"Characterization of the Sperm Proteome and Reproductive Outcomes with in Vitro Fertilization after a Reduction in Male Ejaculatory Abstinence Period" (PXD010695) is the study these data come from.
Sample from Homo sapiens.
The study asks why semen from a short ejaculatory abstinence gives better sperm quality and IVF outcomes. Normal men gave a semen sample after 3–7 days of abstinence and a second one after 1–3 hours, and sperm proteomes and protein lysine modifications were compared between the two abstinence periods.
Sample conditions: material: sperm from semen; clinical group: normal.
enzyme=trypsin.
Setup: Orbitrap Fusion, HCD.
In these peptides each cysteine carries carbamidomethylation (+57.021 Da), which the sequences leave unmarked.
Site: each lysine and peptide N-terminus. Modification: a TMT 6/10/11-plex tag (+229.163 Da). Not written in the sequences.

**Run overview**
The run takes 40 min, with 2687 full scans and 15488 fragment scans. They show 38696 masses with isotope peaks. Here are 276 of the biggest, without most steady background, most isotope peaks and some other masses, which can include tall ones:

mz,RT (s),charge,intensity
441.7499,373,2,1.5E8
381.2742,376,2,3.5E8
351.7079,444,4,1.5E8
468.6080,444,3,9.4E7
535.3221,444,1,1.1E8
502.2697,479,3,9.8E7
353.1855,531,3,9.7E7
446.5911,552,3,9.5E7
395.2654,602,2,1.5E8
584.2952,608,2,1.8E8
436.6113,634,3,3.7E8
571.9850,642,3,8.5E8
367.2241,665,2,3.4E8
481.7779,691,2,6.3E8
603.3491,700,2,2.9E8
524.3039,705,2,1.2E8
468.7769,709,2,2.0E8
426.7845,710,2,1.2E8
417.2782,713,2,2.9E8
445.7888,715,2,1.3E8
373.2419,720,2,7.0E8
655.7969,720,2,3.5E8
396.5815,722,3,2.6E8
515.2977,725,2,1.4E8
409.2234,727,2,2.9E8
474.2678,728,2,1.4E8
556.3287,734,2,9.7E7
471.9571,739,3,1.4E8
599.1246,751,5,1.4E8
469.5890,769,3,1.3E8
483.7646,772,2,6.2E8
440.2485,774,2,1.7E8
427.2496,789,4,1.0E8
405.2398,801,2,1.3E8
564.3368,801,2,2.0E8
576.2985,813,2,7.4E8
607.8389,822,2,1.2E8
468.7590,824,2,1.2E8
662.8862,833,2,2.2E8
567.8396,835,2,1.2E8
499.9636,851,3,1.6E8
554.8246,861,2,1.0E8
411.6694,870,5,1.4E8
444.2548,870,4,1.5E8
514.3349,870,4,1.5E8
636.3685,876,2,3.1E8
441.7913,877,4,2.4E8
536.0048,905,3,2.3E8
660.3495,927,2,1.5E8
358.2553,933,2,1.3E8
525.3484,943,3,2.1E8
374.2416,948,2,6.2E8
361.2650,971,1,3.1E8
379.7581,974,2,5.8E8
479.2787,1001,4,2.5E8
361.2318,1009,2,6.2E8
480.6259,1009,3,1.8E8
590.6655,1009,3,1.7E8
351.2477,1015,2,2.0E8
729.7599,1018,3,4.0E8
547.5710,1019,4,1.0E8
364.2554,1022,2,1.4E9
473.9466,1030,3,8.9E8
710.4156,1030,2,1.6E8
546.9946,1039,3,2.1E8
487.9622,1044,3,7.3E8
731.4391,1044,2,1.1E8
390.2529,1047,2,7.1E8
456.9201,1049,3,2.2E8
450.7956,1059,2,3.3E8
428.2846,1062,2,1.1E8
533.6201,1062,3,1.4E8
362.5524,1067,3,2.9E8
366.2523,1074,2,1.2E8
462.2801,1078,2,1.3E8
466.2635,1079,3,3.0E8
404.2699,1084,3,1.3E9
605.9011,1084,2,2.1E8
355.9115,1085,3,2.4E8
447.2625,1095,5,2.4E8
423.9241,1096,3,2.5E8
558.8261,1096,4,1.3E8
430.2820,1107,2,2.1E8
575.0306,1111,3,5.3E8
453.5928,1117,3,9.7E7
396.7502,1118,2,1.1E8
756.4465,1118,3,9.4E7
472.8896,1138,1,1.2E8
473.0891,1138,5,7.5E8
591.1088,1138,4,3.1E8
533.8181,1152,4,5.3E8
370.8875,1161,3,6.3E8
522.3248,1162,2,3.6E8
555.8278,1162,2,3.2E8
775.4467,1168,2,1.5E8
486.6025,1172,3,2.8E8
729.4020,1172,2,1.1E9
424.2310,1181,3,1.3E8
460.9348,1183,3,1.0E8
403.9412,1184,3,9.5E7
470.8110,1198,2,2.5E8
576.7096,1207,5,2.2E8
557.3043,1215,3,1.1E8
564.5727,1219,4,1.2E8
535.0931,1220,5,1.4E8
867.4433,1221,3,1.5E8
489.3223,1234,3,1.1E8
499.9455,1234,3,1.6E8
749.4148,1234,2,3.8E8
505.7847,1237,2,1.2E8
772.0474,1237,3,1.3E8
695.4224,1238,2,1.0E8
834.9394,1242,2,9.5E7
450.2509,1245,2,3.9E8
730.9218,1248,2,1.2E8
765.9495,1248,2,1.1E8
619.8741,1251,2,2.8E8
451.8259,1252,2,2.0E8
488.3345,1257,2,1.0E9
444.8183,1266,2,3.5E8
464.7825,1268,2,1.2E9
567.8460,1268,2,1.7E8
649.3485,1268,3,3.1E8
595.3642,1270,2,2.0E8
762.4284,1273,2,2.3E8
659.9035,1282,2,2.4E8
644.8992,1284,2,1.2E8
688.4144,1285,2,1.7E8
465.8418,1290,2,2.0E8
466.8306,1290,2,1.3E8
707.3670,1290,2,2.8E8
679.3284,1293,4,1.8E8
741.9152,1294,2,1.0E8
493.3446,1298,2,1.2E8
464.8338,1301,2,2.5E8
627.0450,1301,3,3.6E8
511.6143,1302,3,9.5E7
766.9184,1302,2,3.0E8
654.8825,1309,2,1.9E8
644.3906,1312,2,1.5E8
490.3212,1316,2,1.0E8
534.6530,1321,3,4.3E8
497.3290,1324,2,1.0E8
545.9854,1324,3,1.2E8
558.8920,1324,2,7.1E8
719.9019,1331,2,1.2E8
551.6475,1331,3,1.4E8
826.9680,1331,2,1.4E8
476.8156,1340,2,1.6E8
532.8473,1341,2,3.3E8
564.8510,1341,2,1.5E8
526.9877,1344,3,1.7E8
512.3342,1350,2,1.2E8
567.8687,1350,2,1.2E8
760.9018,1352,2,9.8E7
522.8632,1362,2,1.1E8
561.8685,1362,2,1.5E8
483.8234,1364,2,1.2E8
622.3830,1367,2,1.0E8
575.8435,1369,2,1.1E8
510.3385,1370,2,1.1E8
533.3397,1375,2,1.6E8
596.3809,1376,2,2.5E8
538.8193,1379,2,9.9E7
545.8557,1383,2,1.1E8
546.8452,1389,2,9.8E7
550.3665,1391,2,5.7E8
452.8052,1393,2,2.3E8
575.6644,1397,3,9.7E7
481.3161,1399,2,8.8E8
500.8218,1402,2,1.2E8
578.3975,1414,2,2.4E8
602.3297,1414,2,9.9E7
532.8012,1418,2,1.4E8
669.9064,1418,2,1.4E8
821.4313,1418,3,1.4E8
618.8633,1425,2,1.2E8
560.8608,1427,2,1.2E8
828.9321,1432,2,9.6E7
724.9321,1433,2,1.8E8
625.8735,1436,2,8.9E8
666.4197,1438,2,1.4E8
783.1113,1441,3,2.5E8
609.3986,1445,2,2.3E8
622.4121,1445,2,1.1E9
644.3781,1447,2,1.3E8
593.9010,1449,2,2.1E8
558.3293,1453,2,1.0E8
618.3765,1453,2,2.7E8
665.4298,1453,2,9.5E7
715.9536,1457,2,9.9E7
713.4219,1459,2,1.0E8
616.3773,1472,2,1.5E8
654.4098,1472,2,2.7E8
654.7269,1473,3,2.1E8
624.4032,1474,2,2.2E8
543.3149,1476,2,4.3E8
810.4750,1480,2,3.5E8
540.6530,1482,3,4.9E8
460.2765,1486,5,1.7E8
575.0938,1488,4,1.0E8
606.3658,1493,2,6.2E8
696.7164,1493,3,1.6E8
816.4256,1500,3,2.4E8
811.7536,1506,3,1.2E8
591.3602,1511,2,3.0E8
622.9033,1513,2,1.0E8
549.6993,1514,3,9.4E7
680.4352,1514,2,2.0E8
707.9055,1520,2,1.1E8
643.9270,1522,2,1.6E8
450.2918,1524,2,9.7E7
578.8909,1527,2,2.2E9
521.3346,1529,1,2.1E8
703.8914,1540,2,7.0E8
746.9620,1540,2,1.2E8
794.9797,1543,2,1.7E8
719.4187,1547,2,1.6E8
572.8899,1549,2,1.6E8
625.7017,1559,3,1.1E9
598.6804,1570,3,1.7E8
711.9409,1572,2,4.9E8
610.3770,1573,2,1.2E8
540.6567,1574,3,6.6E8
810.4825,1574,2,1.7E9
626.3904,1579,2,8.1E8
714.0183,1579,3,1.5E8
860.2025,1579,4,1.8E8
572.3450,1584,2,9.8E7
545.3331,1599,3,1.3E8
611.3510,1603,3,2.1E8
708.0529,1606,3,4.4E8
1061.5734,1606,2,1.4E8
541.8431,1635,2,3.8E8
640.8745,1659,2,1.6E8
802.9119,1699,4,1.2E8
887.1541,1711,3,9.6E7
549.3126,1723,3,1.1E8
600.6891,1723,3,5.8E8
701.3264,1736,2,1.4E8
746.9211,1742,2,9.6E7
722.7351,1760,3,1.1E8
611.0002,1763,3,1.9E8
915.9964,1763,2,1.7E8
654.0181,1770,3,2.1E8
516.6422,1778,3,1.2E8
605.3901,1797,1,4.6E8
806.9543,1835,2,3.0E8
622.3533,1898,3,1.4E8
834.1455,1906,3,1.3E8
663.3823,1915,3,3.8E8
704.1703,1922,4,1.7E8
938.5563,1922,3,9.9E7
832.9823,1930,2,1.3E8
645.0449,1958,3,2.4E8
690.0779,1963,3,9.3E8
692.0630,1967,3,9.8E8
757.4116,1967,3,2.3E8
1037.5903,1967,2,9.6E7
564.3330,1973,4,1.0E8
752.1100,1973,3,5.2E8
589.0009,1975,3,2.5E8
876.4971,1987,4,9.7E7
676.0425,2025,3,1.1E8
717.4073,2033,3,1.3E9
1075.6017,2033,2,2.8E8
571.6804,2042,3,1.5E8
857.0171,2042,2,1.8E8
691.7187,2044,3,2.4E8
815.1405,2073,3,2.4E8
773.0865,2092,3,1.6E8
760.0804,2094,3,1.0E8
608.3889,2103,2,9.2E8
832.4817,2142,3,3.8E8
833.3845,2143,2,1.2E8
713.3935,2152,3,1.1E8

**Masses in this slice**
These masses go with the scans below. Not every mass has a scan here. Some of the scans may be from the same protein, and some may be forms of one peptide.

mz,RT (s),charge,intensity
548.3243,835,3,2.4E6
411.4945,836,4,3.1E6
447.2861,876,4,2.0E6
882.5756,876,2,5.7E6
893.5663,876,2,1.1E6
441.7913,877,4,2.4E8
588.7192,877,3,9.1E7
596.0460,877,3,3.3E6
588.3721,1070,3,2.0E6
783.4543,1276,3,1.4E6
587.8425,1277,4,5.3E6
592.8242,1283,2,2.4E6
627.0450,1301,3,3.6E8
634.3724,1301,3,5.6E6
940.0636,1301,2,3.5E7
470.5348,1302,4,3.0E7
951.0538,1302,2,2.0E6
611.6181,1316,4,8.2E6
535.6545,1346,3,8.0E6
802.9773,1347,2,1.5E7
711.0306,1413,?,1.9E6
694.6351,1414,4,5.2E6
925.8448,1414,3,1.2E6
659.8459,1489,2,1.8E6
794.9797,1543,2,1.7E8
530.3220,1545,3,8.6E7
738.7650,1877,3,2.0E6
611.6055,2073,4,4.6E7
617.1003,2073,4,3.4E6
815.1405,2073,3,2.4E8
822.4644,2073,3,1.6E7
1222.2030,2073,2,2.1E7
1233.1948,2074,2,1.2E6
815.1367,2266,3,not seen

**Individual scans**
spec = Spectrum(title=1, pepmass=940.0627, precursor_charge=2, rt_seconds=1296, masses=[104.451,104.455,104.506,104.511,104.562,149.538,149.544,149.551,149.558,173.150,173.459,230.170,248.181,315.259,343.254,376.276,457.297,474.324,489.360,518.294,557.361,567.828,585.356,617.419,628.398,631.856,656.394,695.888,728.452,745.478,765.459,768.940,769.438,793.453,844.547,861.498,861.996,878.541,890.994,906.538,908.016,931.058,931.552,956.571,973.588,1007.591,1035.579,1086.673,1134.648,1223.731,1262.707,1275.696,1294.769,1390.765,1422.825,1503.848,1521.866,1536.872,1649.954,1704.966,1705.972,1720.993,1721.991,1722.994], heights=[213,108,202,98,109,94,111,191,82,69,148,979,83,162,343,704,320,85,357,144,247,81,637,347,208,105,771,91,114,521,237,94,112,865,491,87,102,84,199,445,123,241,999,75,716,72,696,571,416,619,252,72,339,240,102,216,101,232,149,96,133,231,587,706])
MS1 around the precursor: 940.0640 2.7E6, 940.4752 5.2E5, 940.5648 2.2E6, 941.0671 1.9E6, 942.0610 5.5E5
Explained peaks: whole tag 230.170; a1 315.259; b1 343.254; y1 376.276; b2 457.297; y2 489.360; b7(2+) 518.294; a3 557.361; b8(2+) 567.828; b3 585.356; y3 617.419; a4 628.398; b9(2+) 631.856; b4 656.394; b10(2+) 695.888; y4-17 728.452; y4 745.478; a5 765.459; y11(2+) 768.940; y11(2+)+i 769.438; b5 793.453; y5 844.547; a6 878.541; b6 906.538; p-18(2+) 931.058; p-17(2+) 931.552; y6-17 956.571; y6 973.588; a7 1007.591; b7 1035.579; y7 1086.673; b8 1134.648; y8 1223.731; b9 1262.707; y9 1294.769; b10 1390.765; y10 1422.825; b11 1503.848; y11 1536.872
Likeliest peptide: LNQAHLEVQQLK 99%

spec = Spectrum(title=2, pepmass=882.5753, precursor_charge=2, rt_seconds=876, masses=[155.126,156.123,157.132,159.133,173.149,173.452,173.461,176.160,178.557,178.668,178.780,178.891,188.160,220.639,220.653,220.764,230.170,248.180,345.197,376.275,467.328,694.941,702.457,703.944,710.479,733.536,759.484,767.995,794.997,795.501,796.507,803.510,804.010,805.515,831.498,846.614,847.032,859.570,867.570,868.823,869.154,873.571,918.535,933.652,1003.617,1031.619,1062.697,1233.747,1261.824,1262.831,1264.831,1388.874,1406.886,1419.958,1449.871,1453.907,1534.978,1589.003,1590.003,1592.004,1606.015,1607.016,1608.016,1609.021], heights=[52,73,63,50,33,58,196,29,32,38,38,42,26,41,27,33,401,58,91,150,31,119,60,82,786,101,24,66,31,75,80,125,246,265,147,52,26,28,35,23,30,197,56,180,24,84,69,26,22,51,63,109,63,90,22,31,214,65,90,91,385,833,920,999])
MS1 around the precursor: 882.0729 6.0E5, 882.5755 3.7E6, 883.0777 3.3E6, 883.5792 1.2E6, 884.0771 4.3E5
Explained peaks: whole tag 230.170; b1 345.197; y1 376.275; y4(2+) 467.328; b6(2+) 694.941; b2 702.457; y6(2+) 710.479; y2 733.536; a3 803.510; b3 831.498; y3 846.614; p-18(2+) 873.571; b4 918.535; y4 933.652; a5 1003.617; b5 1031.619; y5 1062.697; b6 1388.874; y6 1419.958
Likeliest peptide: DKESLKK 99%

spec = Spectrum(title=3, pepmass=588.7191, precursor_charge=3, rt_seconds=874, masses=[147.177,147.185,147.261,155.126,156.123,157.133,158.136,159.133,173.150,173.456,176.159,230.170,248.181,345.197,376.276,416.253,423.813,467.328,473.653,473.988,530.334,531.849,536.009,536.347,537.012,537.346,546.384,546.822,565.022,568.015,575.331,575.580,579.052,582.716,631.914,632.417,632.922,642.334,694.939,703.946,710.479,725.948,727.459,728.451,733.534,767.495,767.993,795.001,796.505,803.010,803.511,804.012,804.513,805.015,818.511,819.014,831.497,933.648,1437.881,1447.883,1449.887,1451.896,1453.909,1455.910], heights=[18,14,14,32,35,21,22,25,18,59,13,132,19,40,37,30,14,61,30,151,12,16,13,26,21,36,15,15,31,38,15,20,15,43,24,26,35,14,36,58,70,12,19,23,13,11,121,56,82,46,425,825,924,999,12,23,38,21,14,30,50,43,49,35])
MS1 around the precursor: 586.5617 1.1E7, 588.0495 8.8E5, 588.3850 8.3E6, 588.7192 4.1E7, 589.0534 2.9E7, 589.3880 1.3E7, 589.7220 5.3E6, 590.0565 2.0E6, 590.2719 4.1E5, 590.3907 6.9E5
Same neutral mass as scan 2, at another charge and at about the same time. The peaks in common include that scan's b1, b3, b6(2+), y1, y2, y4, y4(2+) and y6(2+).
Explained peaks: whole tag 230.170; b1 345.197; y1 376.276; b3(2+) 416.253; y3(2+) 423.813; y4(2+) 467.328; y6(3+) 473.988; y5(2+) 531.849; p-18(3+) 582.716; b6(2+) 694.939; y6(2+) 710.479; y2 733.534; b3 831.497; y4 933.648
Likeliest peptide: DKESLKK 99%

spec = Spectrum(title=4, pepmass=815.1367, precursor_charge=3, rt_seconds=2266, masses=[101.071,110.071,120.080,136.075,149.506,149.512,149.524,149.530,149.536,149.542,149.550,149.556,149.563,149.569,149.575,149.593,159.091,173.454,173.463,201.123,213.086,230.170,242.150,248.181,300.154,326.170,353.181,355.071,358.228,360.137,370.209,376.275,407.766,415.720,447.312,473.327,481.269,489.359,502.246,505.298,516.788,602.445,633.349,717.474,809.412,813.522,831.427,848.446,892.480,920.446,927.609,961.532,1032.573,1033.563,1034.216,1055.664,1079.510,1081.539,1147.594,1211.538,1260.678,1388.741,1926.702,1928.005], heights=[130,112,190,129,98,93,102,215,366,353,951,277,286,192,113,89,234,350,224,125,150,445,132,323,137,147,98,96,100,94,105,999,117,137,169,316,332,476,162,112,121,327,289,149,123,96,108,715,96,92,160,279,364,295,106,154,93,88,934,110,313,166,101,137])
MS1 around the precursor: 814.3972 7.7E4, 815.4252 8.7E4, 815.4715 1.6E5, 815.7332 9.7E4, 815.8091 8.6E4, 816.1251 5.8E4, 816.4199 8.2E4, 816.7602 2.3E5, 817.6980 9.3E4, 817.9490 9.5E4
Explained peaks: imm(Q) 101.071; imm(F) 120.080; PD internal 213.086; whole tag 230.170; QL internal 242.150; LAD internal 300.154; LPD internal 326.170; b1 358.228; LQQ internal 370.209; y1 376.275; y5(2+) 407.766; y2 489.359; b2 505.298; y3 602.445; b3 633.349; y4 717.474; b5-17 831.427; b5 848.446; y6 927.609; b6 961.532; b7 1032.573; y7 1055.664; b8 1147.594; b9 1260.678; b10 1388.741
Likeliest peptide: QFQSQLADLQQLPDILK 99%

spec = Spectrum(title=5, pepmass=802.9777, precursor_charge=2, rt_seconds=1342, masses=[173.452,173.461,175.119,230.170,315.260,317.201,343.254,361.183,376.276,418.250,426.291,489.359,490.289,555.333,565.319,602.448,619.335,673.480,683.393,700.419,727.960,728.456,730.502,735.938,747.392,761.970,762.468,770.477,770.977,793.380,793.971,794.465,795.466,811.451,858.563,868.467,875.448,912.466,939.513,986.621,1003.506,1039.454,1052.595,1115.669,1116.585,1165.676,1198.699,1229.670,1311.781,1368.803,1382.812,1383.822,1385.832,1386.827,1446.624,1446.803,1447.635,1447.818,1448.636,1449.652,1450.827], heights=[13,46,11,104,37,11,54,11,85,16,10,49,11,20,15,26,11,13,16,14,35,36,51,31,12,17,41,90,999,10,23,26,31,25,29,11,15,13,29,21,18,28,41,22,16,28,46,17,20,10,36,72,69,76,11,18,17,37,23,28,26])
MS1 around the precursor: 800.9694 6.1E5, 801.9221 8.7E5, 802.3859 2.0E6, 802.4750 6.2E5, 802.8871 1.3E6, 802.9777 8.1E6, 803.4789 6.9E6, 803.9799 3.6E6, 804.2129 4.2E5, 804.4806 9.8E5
Explained peaks: whole tag 230.170; a1 315.260; b1 343.254; y1 376.276; b2-64 426.291; y2 489.359; b2 490.289; b3-64 555.333; y3 602.448; b3 619.335; y4 673.480; b4-64 683.393; y5 730.502; b4 747.392; p-64(2+) 770.977; p-18(2+) 793.971; p-17(2+) 794.465; b5-64 811.451; y6 858.563; b6-64 868.467; b5 875.448; b7-64 939.513; y7 986.621; b7 1003.506; b8-64 1052.595; y8 1115.669; b8 1116.585; b9-64 1165.676; y9-64 1198.699; b9 1229.670
Likeliest peptide: LM[Oxidation]EQQGALLK 99%
Probable second peptide in the scan: STFPSYMAEGER/2 at m/z 802.39, with y1 175.119; y3 361.183; b2 418.250; b3 565.319; b6 912.466; y9 1039.454

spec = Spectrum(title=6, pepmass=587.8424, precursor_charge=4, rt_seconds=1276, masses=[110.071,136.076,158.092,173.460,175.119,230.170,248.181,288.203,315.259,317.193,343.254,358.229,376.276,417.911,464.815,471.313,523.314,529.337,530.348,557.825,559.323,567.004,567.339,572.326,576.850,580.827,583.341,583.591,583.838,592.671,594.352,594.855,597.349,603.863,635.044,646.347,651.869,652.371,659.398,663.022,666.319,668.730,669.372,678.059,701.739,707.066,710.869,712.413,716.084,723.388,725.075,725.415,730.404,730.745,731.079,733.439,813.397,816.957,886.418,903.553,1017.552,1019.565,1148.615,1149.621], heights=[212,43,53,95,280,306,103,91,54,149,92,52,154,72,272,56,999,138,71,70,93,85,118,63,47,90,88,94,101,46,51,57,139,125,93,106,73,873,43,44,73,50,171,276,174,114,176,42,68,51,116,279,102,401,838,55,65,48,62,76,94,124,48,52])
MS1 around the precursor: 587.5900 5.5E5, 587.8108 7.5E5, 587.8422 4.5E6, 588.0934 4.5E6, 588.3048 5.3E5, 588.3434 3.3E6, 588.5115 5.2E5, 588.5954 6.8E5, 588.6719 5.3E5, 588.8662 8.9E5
Explained peaks: y1-17 158.092; y1 175.119; whole tag 230.170; a1 315.259; y3 317.193; b1 343.254; b4(2+) 464.815; y7(2+) 523.314; b5(2+) 529.337; y5 559.323; y8(2+) 580.827; p-18(4+) 583.341; p-17(4+) 583.591; p-17(4+)+i 583.838; b6(2+) 594.855; b9(3+) 597.349; b10(3+) 635.044; y9(2+) 646.347; b7(2+) 652.371; y13(3+) 669.372; b11(3+) 678.059; b12(3+) 701.739; y10(2+) 710.869; b13(3+) 725.415
Likeliest peptide: ILKDEMN[Deamidated]KEIEAAR 99%

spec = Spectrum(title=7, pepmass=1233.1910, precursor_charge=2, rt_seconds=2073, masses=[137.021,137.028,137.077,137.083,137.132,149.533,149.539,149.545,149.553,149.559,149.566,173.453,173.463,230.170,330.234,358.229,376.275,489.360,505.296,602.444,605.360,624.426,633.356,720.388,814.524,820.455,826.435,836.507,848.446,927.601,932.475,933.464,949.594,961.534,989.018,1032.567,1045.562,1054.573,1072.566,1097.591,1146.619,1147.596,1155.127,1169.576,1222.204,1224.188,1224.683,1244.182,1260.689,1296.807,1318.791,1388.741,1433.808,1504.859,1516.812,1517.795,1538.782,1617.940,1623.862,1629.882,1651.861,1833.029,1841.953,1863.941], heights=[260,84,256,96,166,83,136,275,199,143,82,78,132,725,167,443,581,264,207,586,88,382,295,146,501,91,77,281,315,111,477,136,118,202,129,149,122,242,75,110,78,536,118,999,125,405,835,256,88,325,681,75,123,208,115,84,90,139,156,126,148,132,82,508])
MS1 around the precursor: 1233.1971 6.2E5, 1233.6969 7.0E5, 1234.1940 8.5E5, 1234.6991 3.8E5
Against scan 4, the neutral mass is about 21.98 Da heavier. Recurring here: that scan's b6, b7, b8, b9, b10, y1, y2 and y3. Moved by the same mass: that scan's y6 to 949.594.
Explained peaks: whole tag 230.170; a1 330.234; b1 358.229; y1 376.275; y2 489.360; b2 505.296; y3 602.444; a3 605.360; b3 633.356; b4 720.388; a5 820.455; y5 836.507; b5 848.446; y6 949.594; b6 961.534; b7 1032.567; y16(2+) 1054.573; b8 1147.596; p-18(2+) 1224.188; p-17(2+) 1224.683; b9 1260.689; y9 1318.791; b10 1388.741; y10 1433.808; y11 1504.859; y12 1617.940; b12 1629.882; y14 1833.029; b14 1863.941
Likeliest peptide: QFQSQLADLQQLPDILK and a sodium ion in place of a proton (+21.982 Da), position not fixed by the fragments 90%

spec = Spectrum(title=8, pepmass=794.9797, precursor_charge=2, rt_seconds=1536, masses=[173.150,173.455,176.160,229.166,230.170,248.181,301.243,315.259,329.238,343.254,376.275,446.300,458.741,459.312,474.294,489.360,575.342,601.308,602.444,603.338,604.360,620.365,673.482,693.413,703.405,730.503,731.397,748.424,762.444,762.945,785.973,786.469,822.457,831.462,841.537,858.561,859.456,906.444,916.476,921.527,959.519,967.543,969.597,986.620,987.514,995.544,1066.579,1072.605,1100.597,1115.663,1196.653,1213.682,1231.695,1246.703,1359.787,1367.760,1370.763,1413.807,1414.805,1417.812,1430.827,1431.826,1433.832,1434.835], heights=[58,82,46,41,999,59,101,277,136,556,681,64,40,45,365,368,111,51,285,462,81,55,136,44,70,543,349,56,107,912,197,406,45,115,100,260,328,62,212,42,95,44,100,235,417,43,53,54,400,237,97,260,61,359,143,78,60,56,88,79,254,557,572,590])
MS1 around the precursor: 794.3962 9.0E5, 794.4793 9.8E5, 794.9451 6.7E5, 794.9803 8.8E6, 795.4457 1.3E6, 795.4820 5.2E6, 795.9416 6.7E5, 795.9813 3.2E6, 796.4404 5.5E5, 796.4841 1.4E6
Against scan 5, the neutral mass is about 16.00 Da lighter. Recurring here: scan 5's y1, y2, y3, y4, y5, y6, y7 and y8. Moved by the same mass: that scan's b2 to 474.294, b3 to 603.338, b4 to 731.397, b5 to 859.456, b7 to 987.514.
Explained peaks: whole tag 230.170; a1 315.259; b1 343.254; y1 376.275; a2 446.300; b2 474.294; y2 489.360; a3 575.342; y3 602.444; b3 603.338; y4 673.482; a4 703.405; y5 730.503; b4 731.397; p-18(2+) 785.973; p-17(2+) 786.469; a5 831.462; y6-17 841.537; y6 858.561; b5 859.456; b6 916.476; a7 959.519; y7-17 969.597; y7 986.620; b7 987.514; a8 1072.605; b8 1100.597; y8 1115.663; b9-17 1196.653; b9 1213.682; y9 1246.703
Likeliest peptide: LMEQQGALLK 99%

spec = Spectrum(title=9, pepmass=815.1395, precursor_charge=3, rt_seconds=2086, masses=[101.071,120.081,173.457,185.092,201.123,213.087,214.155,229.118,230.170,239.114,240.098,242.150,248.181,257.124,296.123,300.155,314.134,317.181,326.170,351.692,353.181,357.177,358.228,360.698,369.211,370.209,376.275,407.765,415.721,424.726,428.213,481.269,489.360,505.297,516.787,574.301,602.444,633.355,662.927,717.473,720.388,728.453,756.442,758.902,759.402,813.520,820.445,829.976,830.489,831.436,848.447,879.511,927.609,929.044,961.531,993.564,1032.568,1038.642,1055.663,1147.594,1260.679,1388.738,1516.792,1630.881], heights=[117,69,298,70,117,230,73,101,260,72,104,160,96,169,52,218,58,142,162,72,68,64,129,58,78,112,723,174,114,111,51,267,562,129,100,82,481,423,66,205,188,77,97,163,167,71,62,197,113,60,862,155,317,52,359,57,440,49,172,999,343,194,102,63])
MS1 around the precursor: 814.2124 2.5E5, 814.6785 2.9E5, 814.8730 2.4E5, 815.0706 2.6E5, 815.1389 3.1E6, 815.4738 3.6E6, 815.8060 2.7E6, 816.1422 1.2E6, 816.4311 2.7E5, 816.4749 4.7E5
The same precursor as scan 4, but 3 min earlier. The peaks in common include that scan's b10, y1, y2, y3, y4, y5(2+), y6 and y7.
Explained peaks: imm(Q) 101.071; imm(F) 120.081; PD-28 internal 185.092; DL-28 internal 201.123; PD internal 213.087; QL-28 internal 214.155; DL internal 229.118; whole tag 230.170; QL internal 242.150; QQ internal 257.124; LAD internal 300.155; LPD internal 326.170; DLQ internal 357.177; b1 358.228; LQQ internal 370.209; y1 376.275; y5(2+) 407.765; QLAD internal 428.213; y2 489.360; b2 505.297; y3 602.444; b3 633.355; y4 717.473; b4 720.388; b5 848.447; y6 927.609; b6 961.531; b7 1032.568; y7-17 1038.642; y7 1055.663; b8 1147.594; b9 1260.679; b10 1388.738; b11 1516.792
Likeliest peptide: QFQSQLADLQQLPDILK 99%

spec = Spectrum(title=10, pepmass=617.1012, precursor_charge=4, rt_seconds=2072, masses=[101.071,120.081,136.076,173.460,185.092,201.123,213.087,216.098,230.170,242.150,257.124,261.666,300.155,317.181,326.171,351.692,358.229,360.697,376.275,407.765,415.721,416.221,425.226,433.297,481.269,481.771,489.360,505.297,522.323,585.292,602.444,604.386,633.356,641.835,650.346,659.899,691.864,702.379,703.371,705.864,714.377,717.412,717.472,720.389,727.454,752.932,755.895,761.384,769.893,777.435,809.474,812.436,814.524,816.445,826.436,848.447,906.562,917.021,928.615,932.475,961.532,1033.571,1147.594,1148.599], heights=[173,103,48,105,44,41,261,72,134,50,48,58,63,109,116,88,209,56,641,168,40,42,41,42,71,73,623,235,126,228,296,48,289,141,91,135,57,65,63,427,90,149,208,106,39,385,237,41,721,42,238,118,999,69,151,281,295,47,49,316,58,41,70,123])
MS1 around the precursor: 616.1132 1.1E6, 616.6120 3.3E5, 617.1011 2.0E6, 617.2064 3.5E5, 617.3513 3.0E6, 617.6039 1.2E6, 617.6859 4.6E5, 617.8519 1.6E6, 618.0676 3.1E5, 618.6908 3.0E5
Explained peaks: none made
Likeliest peptide: no confident match

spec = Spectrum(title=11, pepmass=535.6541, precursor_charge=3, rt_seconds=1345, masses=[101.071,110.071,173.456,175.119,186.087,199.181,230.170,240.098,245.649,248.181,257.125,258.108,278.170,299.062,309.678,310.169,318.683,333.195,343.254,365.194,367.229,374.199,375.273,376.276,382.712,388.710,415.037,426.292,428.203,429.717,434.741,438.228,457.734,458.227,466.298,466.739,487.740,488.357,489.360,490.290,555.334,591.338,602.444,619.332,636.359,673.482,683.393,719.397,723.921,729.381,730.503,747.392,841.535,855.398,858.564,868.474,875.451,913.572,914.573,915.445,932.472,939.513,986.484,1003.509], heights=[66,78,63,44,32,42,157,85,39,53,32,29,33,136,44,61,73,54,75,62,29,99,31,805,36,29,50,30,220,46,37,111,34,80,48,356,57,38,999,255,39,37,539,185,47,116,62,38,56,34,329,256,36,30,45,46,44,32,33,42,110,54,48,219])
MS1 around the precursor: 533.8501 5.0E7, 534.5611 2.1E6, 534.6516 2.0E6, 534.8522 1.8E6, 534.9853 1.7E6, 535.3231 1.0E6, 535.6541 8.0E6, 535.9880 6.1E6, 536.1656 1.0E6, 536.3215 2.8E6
The same neutral mass as scan 5, at another charge and at about the same time. Shared peaks include that scan's b5, b7, y1, y2, y3, y4, y5 and y6.
Explained peaks: imm(Q) 101.071; QG internal 186.087; whole tag 230.170; EQ-18 internal 240.098; QQ internal 257.125; EQ internal 258.108; b1 343.254; y1 376.276; b2-64 426.292; y2 489.360; b2 490.290; b3-64 555.334; a3 591.338; y3 602.444; b3 619.332; y4 673.482; b4-64 683.393; a4 719.397; b4-18 729.381; y5 730.503; b4 747.392; y6-17 841.535; y6 858.564; b6-64 868.474; b5 875.451; b6-17 915.445; b6 932.472; b7-64 939.513; b7-17 986.484; b7 1003.509
Likeliest peptide: LM[Oxidation]EQQGALLK 99%

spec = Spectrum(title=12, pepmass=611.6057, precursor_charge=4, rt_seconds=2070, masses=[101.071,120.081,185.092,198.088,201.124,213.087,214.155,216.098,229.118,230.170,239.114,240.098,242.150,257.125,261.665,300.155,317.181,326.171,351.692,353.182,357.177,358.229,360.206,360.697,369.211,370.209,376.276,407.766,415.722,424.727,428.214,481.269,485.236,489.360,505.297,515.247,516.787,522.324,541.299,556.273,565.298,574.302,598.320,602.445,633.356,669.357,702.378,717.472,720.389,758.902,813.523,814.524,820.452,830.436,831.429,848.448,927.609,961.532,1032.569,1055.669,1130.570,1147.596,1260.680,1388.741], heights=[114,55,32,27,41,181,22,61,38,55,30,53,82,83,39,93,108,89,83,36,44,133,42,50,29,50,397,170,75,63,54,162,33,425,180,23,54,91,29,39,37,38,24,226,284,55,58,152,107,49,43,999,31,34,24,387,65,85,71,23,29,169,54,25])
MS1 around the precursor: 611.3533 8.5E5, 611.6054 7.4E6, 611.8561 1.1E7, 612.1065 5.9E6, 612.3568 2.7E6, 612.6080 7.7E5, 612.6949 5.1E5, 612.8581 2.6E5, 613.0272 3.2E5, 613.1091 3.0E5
The same neutral mass as scan 9, in a different charge state and at about the same time. The peaks in common include that scan's b10, y1, y2, y3, y4, y5(2+), y6 and y7.
Explained peaks: imm(Q) 101.071; imm(F) 120.081; PD-28 internal 185.092; QS-18 internal 198.088; DL-28 internal 201.124; PD internal 213.087; QL-28 internal 214.155; QS internal 216.098; DL internal 229.118; whole tag 230.170; QL internal 242.150; QQ internal 257.125; LAD internal 300.155; LPD internal 326.171; DLQ internal 357.177; b1 358.229; LQQ internal 370.209; y1 376.276; y5(2+) 407.766; QLAD internal 428.214; DLQQ internal 485.236; y2 489.360; b2 505.297; y3 602.445; b3 633.356; b4-18 702.378; y4 717.472; b4 720.389; y5 814.524; a5 820.452; b5-18 830.436; b5-17 831.429; b5 848.448; y6 927.609; b6 961.532; b7 1032.569; y7 1055.669; b8-17 1130.570; b8 1147.596; b9 1260.680; b10 1388.741
Likeliest peptide: QFQSQLADLQQLPDILK 99%

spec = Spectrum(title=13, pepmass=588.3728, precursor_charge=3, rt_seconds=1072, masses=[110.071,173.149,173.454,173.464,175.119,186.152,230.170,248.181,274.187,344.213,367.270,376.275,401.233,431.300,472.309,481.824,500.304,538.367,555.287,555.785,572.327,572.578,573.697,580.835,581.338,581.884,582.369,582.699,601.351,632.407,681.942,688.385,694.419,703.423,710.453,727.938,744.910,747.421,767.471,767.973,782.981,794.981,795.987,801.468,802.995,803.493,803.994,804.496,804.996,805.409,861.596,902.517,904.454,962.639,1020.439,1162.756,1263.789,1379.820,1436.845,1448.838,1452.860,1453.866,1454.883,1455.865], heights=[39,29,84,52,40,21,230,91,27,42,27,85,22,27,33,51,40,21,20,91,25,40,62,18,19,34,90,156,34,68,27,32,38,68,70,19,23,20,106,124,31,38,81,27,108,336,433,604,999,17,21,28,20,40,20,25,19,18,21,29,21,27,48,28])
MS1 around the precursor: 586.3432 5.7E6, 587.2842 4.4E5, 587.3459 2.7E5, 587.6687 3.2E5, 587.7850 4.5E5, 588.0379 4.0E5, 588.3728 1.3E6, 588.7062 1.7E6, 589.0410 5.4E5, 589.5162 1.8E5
Explained peaks: whole tag 230.170; b1 344.213; y2(2+) 367.270; y1 376.275; b2 401.233; y3(2+) 431.300; a3 472.309; y4(2+) 481.824; b3 500.304; y5(2+) 538.367; y6(2+) 581.884; p-18(3+) 582.369; p-17(3+) 582.699; b4 601.351; y7(2+) 632.407; y8(2+) 681.942; b5 688.385; b9(2+) 694.419; y9(2+) 710.453; b6 801.468; y3 861.596; b7 902.517; y4 962.639; y6 1162.756
Likeliest peptide: NGVTSLTQKK 99%

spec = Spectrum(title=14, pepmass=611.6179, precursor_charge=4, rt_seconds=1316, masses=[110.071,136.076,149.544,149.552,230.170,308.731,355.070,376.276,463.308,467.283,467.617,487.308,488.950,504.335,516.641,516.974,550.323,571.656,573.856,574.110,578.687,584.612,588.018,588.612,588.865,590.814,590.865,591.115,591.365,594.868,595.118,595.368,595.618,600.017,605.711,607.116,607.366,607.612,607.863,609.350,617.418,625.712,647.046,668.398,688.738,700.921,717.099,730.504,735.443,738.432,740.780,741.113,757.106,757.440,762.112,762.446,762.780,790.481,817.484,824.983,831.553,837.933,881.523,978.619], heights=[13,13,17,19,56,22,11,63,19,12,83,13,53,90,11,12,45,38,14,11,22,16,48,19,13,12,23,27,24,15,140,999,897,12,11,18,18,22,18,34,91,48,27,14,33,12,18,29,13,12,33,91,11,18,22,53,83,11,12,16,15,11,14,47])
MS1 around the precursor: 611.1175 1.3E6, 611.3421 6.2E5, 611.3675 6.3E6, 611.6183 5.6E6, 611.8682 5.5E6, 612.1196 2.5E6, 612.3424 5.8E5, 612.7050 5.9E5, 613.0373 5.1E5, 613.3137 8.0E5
Explained peaks: whole tag 230.170; y1 376.276; y2-17 487.308; b6(3+) 488.950; y2 504.335; b8(3+) 571.656; p-64(4+) 595.368; p-64(4+)+i 595.618; p-17(4+) 607.116; p-17(4+)+i 607.366; p-17(4+)+2i 607.612; p-17(4+)+3i 607.863; b9(3+) 609.350; y3 617.418; b10(3+) 647.046; y4 730.504; y9(2+) 790.481; y5 831.553; y6 978.619
Likeliest peptide: M[Oxidation]KEEKDFTILQK isolated at M+1 90%

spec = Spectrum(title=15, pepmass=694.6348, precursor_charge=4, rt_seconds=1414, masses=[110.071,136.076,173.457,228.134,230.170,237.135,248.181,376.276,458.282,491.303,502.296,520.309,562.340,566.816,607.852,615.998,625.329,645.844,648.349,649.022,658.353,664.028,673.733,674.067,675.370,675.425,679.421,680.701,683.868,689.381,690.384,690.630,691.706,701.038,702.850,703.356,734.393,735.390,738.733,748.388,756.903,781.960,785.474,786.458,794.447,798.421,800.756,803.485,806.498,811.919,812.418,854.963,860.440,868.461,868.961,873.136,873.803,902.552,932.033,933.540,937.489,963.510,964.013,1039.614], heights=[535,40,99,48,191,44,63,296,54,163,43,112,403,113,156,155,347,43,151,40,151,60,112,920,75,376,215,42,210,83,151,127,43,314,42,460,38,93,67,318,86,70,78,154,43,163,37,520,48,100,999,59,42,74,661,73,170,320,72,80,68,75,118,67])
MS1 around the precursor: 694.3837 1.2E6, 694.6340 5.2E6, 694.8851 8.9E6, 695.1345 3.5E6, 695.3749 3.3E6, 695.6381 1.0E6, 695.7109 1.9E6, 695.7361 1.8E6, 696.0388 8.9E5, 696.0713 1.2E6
Explained peaks: imm(H) 110.071; imm(Y) 136.076; VQ internal 228.134; whole tag 230.170; HV internal 237.135; y1 376.276; y2 491.303; b5(2+) 502.296; y7(2+) 520.309; y3 562.340; b6(2+) 566.816; b12(3+) 625.329; b7(2+) 648.349; b13(3+) 658.353; y4 675.425; b8(2+) 683.868; p-17(4+) 690.384; p-17(4+)+i 690.630; b14(3+) 701.038; b15(3+) 738.733; b9(2+) 748.388; y5-18 785.474; y5-17 786.458; b17(3+) 800.756; y5 803.485; b10(2+) 812.418; b11-17(2+) 860.440; b11(2+) 868.961; y6 902.552; b12(2+) 937.489; y7 1039.614
Likeliest peptide: AEKSEEYAEQLHVQLADK 99%

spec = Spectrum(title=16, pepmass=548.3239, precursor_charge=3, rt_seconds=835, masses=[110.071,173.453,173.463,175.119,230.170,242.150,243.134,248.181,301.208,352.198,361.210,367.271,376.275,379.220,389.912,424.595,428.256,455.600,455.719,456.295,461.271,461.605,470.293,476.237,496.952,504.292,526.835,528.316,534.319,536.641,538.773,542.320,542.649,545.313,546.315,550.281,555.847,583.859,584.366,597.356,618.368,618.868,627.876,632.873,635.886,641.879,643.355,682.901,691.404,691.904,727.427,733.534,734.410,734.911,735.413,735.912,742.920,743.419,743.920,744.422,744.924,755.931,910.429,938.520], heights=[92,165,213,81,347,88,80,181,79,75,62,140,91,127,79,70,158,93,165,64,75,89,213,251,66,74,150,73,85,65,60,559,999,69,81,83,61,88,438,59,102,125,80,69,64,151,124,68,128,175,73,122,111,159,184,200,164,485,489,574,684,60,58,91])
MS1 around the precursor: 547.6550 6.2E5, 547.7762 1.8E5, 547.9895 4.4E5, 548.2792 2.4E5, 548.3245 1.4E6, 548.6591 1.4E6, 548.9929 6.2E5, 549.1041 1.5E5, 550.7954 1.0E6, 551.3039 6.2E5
Explained peaks: whole tag 230.170; b1 361.210; y2(2+) 367.271; y1 376.275; y5(3+) 389.912; y6(3+) 428.256; b5(2+) 455.719; b2 476.237; p-18(3+) 542.320; p-17(3+) 542.649; y5(2+) 584.366; y6-18(2+) 632.873; y6(2+) 641.879; y2 733.534; b5 910.429
Likeliest peptide: MN[Deamidated]RYDKK 90%

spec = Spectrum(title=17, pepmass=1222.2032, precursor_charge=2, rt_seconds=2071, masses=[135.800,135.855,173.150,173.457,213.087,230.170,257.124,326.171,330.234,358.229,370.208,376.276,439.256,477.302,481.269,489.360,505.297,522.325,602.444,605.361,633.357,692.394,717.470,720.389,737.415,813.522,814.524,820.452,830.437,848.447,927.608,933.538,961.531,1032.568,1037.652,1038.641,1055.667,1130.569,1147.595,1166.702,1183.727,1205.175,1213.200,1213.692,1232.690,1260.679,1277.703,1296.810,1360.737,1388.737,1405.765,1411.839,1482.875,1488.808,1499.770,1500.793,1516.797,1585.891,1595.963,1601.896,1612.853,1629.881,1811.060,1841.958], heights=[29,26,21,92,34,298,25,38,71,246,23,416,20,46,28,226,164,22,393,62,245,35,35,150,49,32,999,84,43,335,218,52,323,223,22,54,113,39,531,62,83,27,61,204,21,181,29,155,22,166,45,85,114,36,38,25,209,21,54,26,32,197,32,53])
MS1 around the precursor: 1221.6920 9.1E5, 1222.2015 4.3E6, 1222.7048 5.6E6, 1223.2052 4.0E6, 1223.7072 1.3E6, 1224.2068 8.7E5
The same neutral mass as scan 12, at another charge and at about the same time. Recurring here: scan 12's b10, y1, y2, y3, y4, y5, y6 and y7.
Explained peaks: PD internal 213.087; whole tag 230.170; QQ internal 257.124; LPD internal 326.171; a1 330.234; b1 358.229; LQQ internal 370.208; y1 376.276; LPDI internal 439.256; a2 477.302; y2 489.360; b2 505.297; y3 602.444; a3 605.361; b3 633.357; a4 692.394; y4 717.470; b4 720.389; y5 814.524; a5 820.452; b5-18 830.437; b5 848.447; y6 927.608; a6 933.538; b6 961.531; b7 1032.568; y7-18 1037.652; y7-17 1038.641; y7 1055.667; b8-17 1130.569; b8 1147.595; y8-17 1166.702; y8 1183.727; p-18(2+) 1213.200; p-17(2+) 1213.692; a9 1232.690; b9 1260.679; y9 1296.810; a10 1360.737; b10 1388.737; y10 1411.839; y11 1482.875; a11 1488.808; b11-17 1499.770; b11 1516.797; y12 1595.963; a12 1601.896; b12-17 1612.853; b12 1629.881; y14 1811.060; b14 1841.958
Likeliest peptide: QFQSQLADLQQLPDILK 99%

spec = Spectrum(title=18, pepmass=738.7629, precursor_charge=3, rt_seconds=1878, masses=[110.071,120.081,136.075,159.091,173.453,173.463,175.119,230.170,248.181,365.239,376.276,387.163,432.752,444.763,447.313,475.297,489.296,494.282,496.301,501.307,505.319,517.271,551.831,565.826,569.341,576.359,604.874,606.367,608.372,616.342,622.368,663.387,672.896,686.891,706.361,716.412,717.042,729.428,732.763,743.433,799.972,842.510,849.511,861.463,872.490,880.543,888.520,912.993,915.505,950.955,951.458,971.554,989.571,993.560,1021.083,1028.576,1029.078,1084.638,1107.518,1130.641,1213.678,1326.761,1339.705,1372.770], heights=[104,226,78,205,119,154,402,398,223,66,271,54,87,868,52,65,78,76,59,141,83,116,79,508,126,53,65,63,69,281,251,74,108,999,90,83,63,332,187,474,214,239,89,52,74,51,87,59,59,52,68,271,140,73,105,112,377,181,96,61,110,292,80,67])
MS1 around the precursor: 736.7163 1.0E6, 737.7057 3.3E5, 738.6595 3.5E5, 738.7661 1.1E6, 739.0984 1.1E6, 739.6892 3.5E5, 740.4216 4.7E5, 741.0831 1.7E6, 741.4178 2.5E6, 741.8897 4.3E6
Explained peaks: y1 175.119; whole tag 230.170; y3-17 387.163; b4(2+) 444.763; b5(2+) 501.307; y4 517.271; b6(2+) 565.826; y5 616.342; b7(2+) 622.368; b8(2+) 686.891; y6 729.428; p-18(3+) 732.763; b9(2+) 743.433; b10(2+) 799.972; y7 842.510; b11(2+) 849.511; b4 888.520; y8 971.554; y9 1084.638; b6 1130.641; y10 1213.678; y11 1326.761; b8 1372.770
Likeliest peptide: EKGDLELEIIVLNDR 99%

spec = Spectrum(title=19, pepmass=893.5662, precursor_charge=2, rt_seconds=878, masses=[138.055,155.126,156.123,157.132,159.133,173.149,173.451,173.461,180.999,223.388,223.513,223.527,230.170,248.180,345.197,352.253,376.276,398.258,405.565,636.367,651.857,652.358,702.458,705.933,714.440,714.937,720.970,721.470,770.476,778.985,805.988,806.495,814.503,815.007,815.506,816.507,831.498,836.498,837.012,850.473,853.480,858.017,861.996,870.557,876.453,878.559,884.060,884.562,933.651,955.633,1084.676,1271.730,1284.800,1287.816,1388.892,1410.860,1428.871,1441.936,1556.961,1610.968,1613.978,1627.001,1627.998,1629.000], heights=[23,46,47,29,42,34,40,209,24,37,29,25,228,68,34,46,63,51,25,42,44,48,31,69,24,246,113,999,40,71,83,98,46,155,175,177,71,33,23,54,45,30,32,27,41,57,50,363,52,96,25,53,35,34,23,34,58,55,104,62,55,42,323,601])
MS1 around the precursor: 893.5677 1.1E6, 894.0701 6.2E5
Relative to scan 2, this peptide measures about 21.98 Da heavier. Recurring here: scan 2's b1, b2, y1 and y4. Shifted by that mass, divided by the ion's charge: scan 2's b3 to 853.480, b6 to 1410.860, b6(2+) to 705.933, y5 to 1084.676, y6 to 1441.936.
Explained peaks: whole tag 230.170; b1 345.197; y1 376.276; b2 702.458; b6(2+) 705.933; y6(2+) 721.470; b3 853.480; p-18(2+) 884.562; y4 933.651; y5 1084.676; b6 1410.860; y6 1441.936
Likeliest peptide: DKESLKK with a sodium ion in place of a proton (+21.982 Da); the site is not settled 85%

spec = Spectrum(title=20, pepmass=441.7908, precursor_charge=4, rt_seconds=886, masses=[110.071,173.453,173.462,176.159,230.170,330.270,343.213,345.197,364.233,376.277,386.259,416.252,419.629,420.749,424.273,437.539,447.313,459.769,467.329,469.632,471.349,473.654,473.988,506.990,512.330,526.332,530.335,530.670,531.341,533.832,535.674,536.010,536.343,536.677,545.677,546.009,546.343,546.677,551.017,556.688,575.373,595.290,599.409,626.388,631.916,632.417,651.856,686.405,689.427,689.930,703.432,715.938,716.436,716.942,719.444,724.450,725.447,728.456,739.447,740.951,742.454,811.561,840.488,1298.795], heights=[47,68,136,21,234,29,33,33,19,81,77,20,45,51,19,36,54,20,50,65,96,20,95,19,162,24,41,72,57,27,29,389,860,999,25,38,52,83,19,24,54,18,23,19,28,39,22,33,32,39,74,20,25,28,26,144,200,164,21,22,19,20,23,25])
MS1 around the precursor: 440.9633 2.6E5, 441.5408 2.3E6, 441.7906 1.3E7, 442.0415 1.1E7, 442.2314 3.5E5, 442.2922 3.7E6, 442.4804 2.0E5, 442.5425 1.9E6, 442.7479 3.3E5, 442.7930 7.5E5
The same neutral mass as scan 3, in a different charge state and at about the same time. The peaks in common include that scan's b1, b3(2+), y1, y4(2+) and y6(3+).
Explained peaks: whole tag 230.170; b1 345.197; y1 376.277; b3(2+) 416.252; p-17(4+) 437.539; b4(2+) 459.769; y4(2+) 467.329; y6(3+) 473.988
Likeliest peptide: DKESLKK 90%

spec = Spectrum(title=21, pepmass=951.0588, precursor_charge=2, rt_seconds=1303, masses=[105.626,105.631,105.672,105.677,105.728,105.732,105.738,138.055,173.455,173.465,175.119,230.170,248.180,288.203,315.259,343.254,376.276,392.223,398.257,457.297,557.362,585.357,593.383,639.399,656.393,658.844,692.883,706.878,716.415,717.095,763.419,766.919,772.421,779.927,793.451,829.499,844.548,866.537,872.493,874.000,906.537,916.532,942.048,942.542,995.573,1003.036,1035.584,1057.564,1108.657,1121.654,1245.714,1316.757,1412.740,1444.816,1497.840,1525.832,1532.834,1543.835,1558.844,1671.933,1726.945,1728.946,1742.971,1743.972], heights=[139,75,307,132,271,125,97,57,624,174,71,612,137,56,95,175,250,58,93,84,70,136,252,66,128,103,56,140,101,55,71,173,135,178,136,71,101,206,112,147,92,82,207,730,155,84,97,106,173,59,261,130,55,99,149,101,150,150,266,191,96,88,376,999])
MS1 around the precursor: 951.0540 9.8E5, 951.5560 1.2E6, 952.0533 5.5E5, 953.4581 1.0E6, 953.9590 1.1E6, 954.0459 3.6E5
Compared with scan 1, the neutral mass is about 21.99 Da heavier. Shared peaks include that scan's b1, b2, b3, b4, b5, b6, y1 and y5. Shifted by that mass, divided by the ion's charge: that scan's b7 to 1057.564, b10 to 1412.740, b10(2+) to 706.878, b11 to 1525.832, y6 to 995.573.
Explained peaks: whole tag 230.170; a1 315.259; b1 343.254; y1 376.276; b2 457.297; a3 557.362; b3 585.357; b4 656.393; b10(2+) 706.878; b11(2+) 763.419; y11(2+) 779.927; b5 793.451; y5 844.548; b6 906.537; p-18(2+) 942.048; p-17(2+) 942.542; y6 995.573; b7 1057.564; y7 1108.657; y8 1245.714; y9 1316.757; b10 1412.740; y10 1444.816; a11 1497.840; b11 1525.832; y11 1558.844
Likeliest peptide: LNQAHLEVQQLK plus a sodium ion in place of a proton (+21.982 Da), site not determined 90%

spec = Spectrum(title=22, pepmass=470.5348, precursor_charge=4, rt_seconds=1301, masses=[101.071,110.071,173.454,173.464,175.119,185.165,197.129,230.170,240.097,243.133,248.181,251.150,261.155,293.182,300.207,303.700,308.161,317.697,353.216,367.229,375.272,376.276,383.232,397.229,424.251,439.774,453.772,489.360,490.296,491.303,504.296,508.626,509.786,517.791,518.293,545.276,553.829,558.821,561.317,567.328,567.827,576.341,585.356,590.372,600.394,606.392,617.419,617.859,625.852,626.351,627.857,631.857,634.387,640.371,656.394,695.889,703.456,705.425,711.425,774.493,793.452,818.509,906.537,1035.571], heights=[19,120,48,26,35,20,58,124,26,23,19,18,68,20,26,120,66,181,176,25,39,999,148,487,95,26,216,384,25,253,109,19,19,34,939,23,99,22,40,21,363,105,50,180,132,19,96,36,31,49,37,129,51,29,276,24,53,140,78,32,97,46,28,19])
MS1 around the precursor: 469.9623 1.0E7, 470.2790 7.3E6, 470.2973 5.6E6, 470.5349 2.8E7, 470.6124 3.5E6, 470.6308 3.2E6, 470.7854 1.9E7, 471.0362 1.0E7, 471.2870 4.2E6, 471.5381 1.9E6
The same neutral mass as scan 1, in a different charge state and at about the same time. Shared peaks include that scan's b7, b7(2+), b8(2+), b9(2+), b10(2+), y1, y2 and y3.
Explained peaks: imm(Q) 101.071; imm(H) 110.071; whole tag 230.170; LE internal 243.133; HL internal 251.150; y1 376.276; b5(2+) 397.229; b6(2+) 453.772; y2 489.360; b7(2+) 518.293; b8-18(2+) 558.821; b8(2+) 567.827; b3 585.356; y3-17 600.394; y3 617.419; b9(2+) 631.857; b4 656.394; b10(2+) 695.889; b5 793.452; b6 906.537; b7 1035.571
Likeliest peptide: LNQAHLEVQQLK 99%

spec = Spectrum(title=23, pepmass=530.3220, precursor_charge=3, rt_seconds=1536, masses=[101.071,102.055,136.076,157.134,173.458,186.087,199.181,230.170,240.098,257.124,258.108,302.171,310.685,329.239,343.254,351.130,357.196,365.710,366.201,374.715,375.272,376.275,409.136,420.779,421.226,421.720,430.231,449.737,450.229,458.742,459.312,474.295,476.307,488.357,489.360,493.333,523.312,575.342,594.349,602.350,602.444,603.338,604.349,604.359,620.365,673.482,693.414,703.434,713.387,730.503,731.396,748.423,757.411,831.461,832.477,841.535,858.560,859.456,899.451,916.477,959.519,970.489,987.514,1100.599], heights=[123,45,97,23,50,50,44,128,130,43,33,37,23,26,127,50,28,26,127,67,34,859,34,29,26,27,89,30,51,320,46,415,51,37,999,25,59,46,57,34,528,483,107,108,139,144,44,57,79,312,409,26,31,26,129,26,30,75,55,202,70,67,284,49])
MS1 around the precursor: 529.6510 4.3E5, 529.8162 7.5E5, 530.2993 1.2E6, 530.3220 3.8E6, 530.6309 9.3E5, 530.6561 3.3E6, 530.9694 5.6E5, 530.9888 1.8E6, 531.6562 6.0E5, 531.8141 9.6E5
Same neutral mass as scan 8, at another charge and at about the same time. The peaks in common include scan 8's b7, b8, y1, y2, y3, y4, y5 and y6.
Explained peaks: imm(Q) 101.071; imm(E) 102.055; QG internal 186.087; whole tag 230.170; EQ-18 internal 240.098; QQ internal 257.124; EQ internal 258.108; b1 343.254; y1 376.275; b2 474.295; y2 489.360; a3 575.342; y3 602.444; b3 603.338; y4 673.482; b4-18 713.387; y5 730.503; b4 731.396; a5 831.461; y6-17 841.535; y6 858.560; b5 859.456; b6-17 899.451; b6 916.477; a7 959.519; b7-17 970.489; b7 987.514; b8 1100.599
Likeliest peptide: LMEQQGALLK 99%
Probable second peptide in the scan: VFQVEYAM[Oxidation]K/3 at m/z 530.30, with b2 476.307; y2 523.312; y3 594.349; b4 703.434; y4 757.411; b5 832.477

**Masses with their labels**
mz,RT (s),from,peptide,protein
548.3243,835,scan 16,MN[Deamidated]RYDKK,ODF2
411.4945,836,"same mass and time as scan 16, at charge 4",MN[Deamidated]RYDKK,ODF2
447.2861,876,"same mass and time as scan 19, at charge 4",DKESLKK with a sodium ion in place of a proton (+21.982 Da); the site is not settled,ODF2
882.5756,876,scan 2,DKESLKK,ODF2
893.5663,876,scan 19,"DKESLKK plus a sodium ion in place of a proton (+21.982 Da), site not determined",ODF2
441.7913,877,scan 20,DKESLKK,ODF2
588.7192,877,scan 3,DKESLKK,ODF2
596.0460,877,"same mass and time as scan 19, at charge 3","DKESLKK plus a sodium ion in place of a proton (+21.982 Da), site not determined",ODF2
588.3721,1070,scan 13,NGVTSLTQKK,ODF2
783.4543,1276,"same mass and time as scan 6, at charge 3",ILKDEMN[Deamidated]KEIEAAR,ODF2
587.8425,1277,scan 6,ILKDEMN[Deamidated]KEIEAAR,ODF2
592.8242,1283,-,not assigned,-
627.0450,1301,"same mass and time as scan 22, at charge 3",LNQAHLEVQQLK,ODF2
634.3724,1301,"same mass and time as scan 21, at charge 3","LNQAHLEVQQLK plus a sodium ion in place of a proton (+21.982 Da), site not determined",ODF2
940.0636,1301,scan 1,LNQAHLEVQQLK,ODF2
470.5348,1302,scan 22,LNQAHLEVQQLK,ODF2
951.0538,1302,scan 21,"LNQAHLEVQQLK plus a sodium ion in place of a proton (+21.982 Da), site not determined",ODF2
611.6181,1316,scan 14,M[Oxidation]KEEKDFTILQK isolated at M+1,ODF2
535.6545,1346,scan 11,LM[Oxidation]EQQGALLK,ODF2
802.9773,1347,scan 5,LM[Oxidation]EQQGALLK,ODF2
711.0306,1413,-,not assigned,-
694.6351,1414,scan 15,AEKSEEYAEQLHVQLADK,ODF2
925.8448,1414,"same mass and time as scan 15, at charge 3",AEKSEEYAEQLHVQLADK,ODF2
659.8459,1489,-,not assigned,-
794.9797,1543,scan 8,LMEQQGALLK,ODF2
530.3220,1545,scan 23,LMEQQGALLK,ODF2
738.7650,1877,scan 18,EKGDLELEIIVLNDR,ODF2
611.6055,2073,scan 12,QFQSQLADLQQLPDILK,ODF2
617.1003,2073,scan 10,not assigned,-
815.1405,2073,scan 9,QFQSQLADLQQLPDILK,ODF2
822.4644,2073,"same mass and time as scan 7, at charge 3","QFQSQLADLQQLPDILK plus a sodium ion in place of a proton (+21.982 Da), site not determined",ODF2
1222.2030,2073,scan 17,QFQSQLADLQQLPDILK,ODF2
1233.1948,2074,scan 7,"QFQSQLADLQQLPDILK plus a sodium ion in place of a proton (+21.982 Da), site not determined",ODF2
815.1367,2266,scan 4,QFQSQLADLQQLPDILK,ODF2

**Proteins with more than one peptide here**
- Scans 1, 2, 3, 4, 5, 6, 7, 8, 9, 11, 12, 13, 14, 15, 16, 17, 18, 19, 20, 21, 22 and 23: 10 peptides of Outer dense fiber protein 2 (ODF2, Q5BJF6). These scans cover residues 18-27, 120-126, 186-197, 286-295, 398-404, 413-430, 454-468, 522-533, 573-586 and 588-604 of its 829 residues.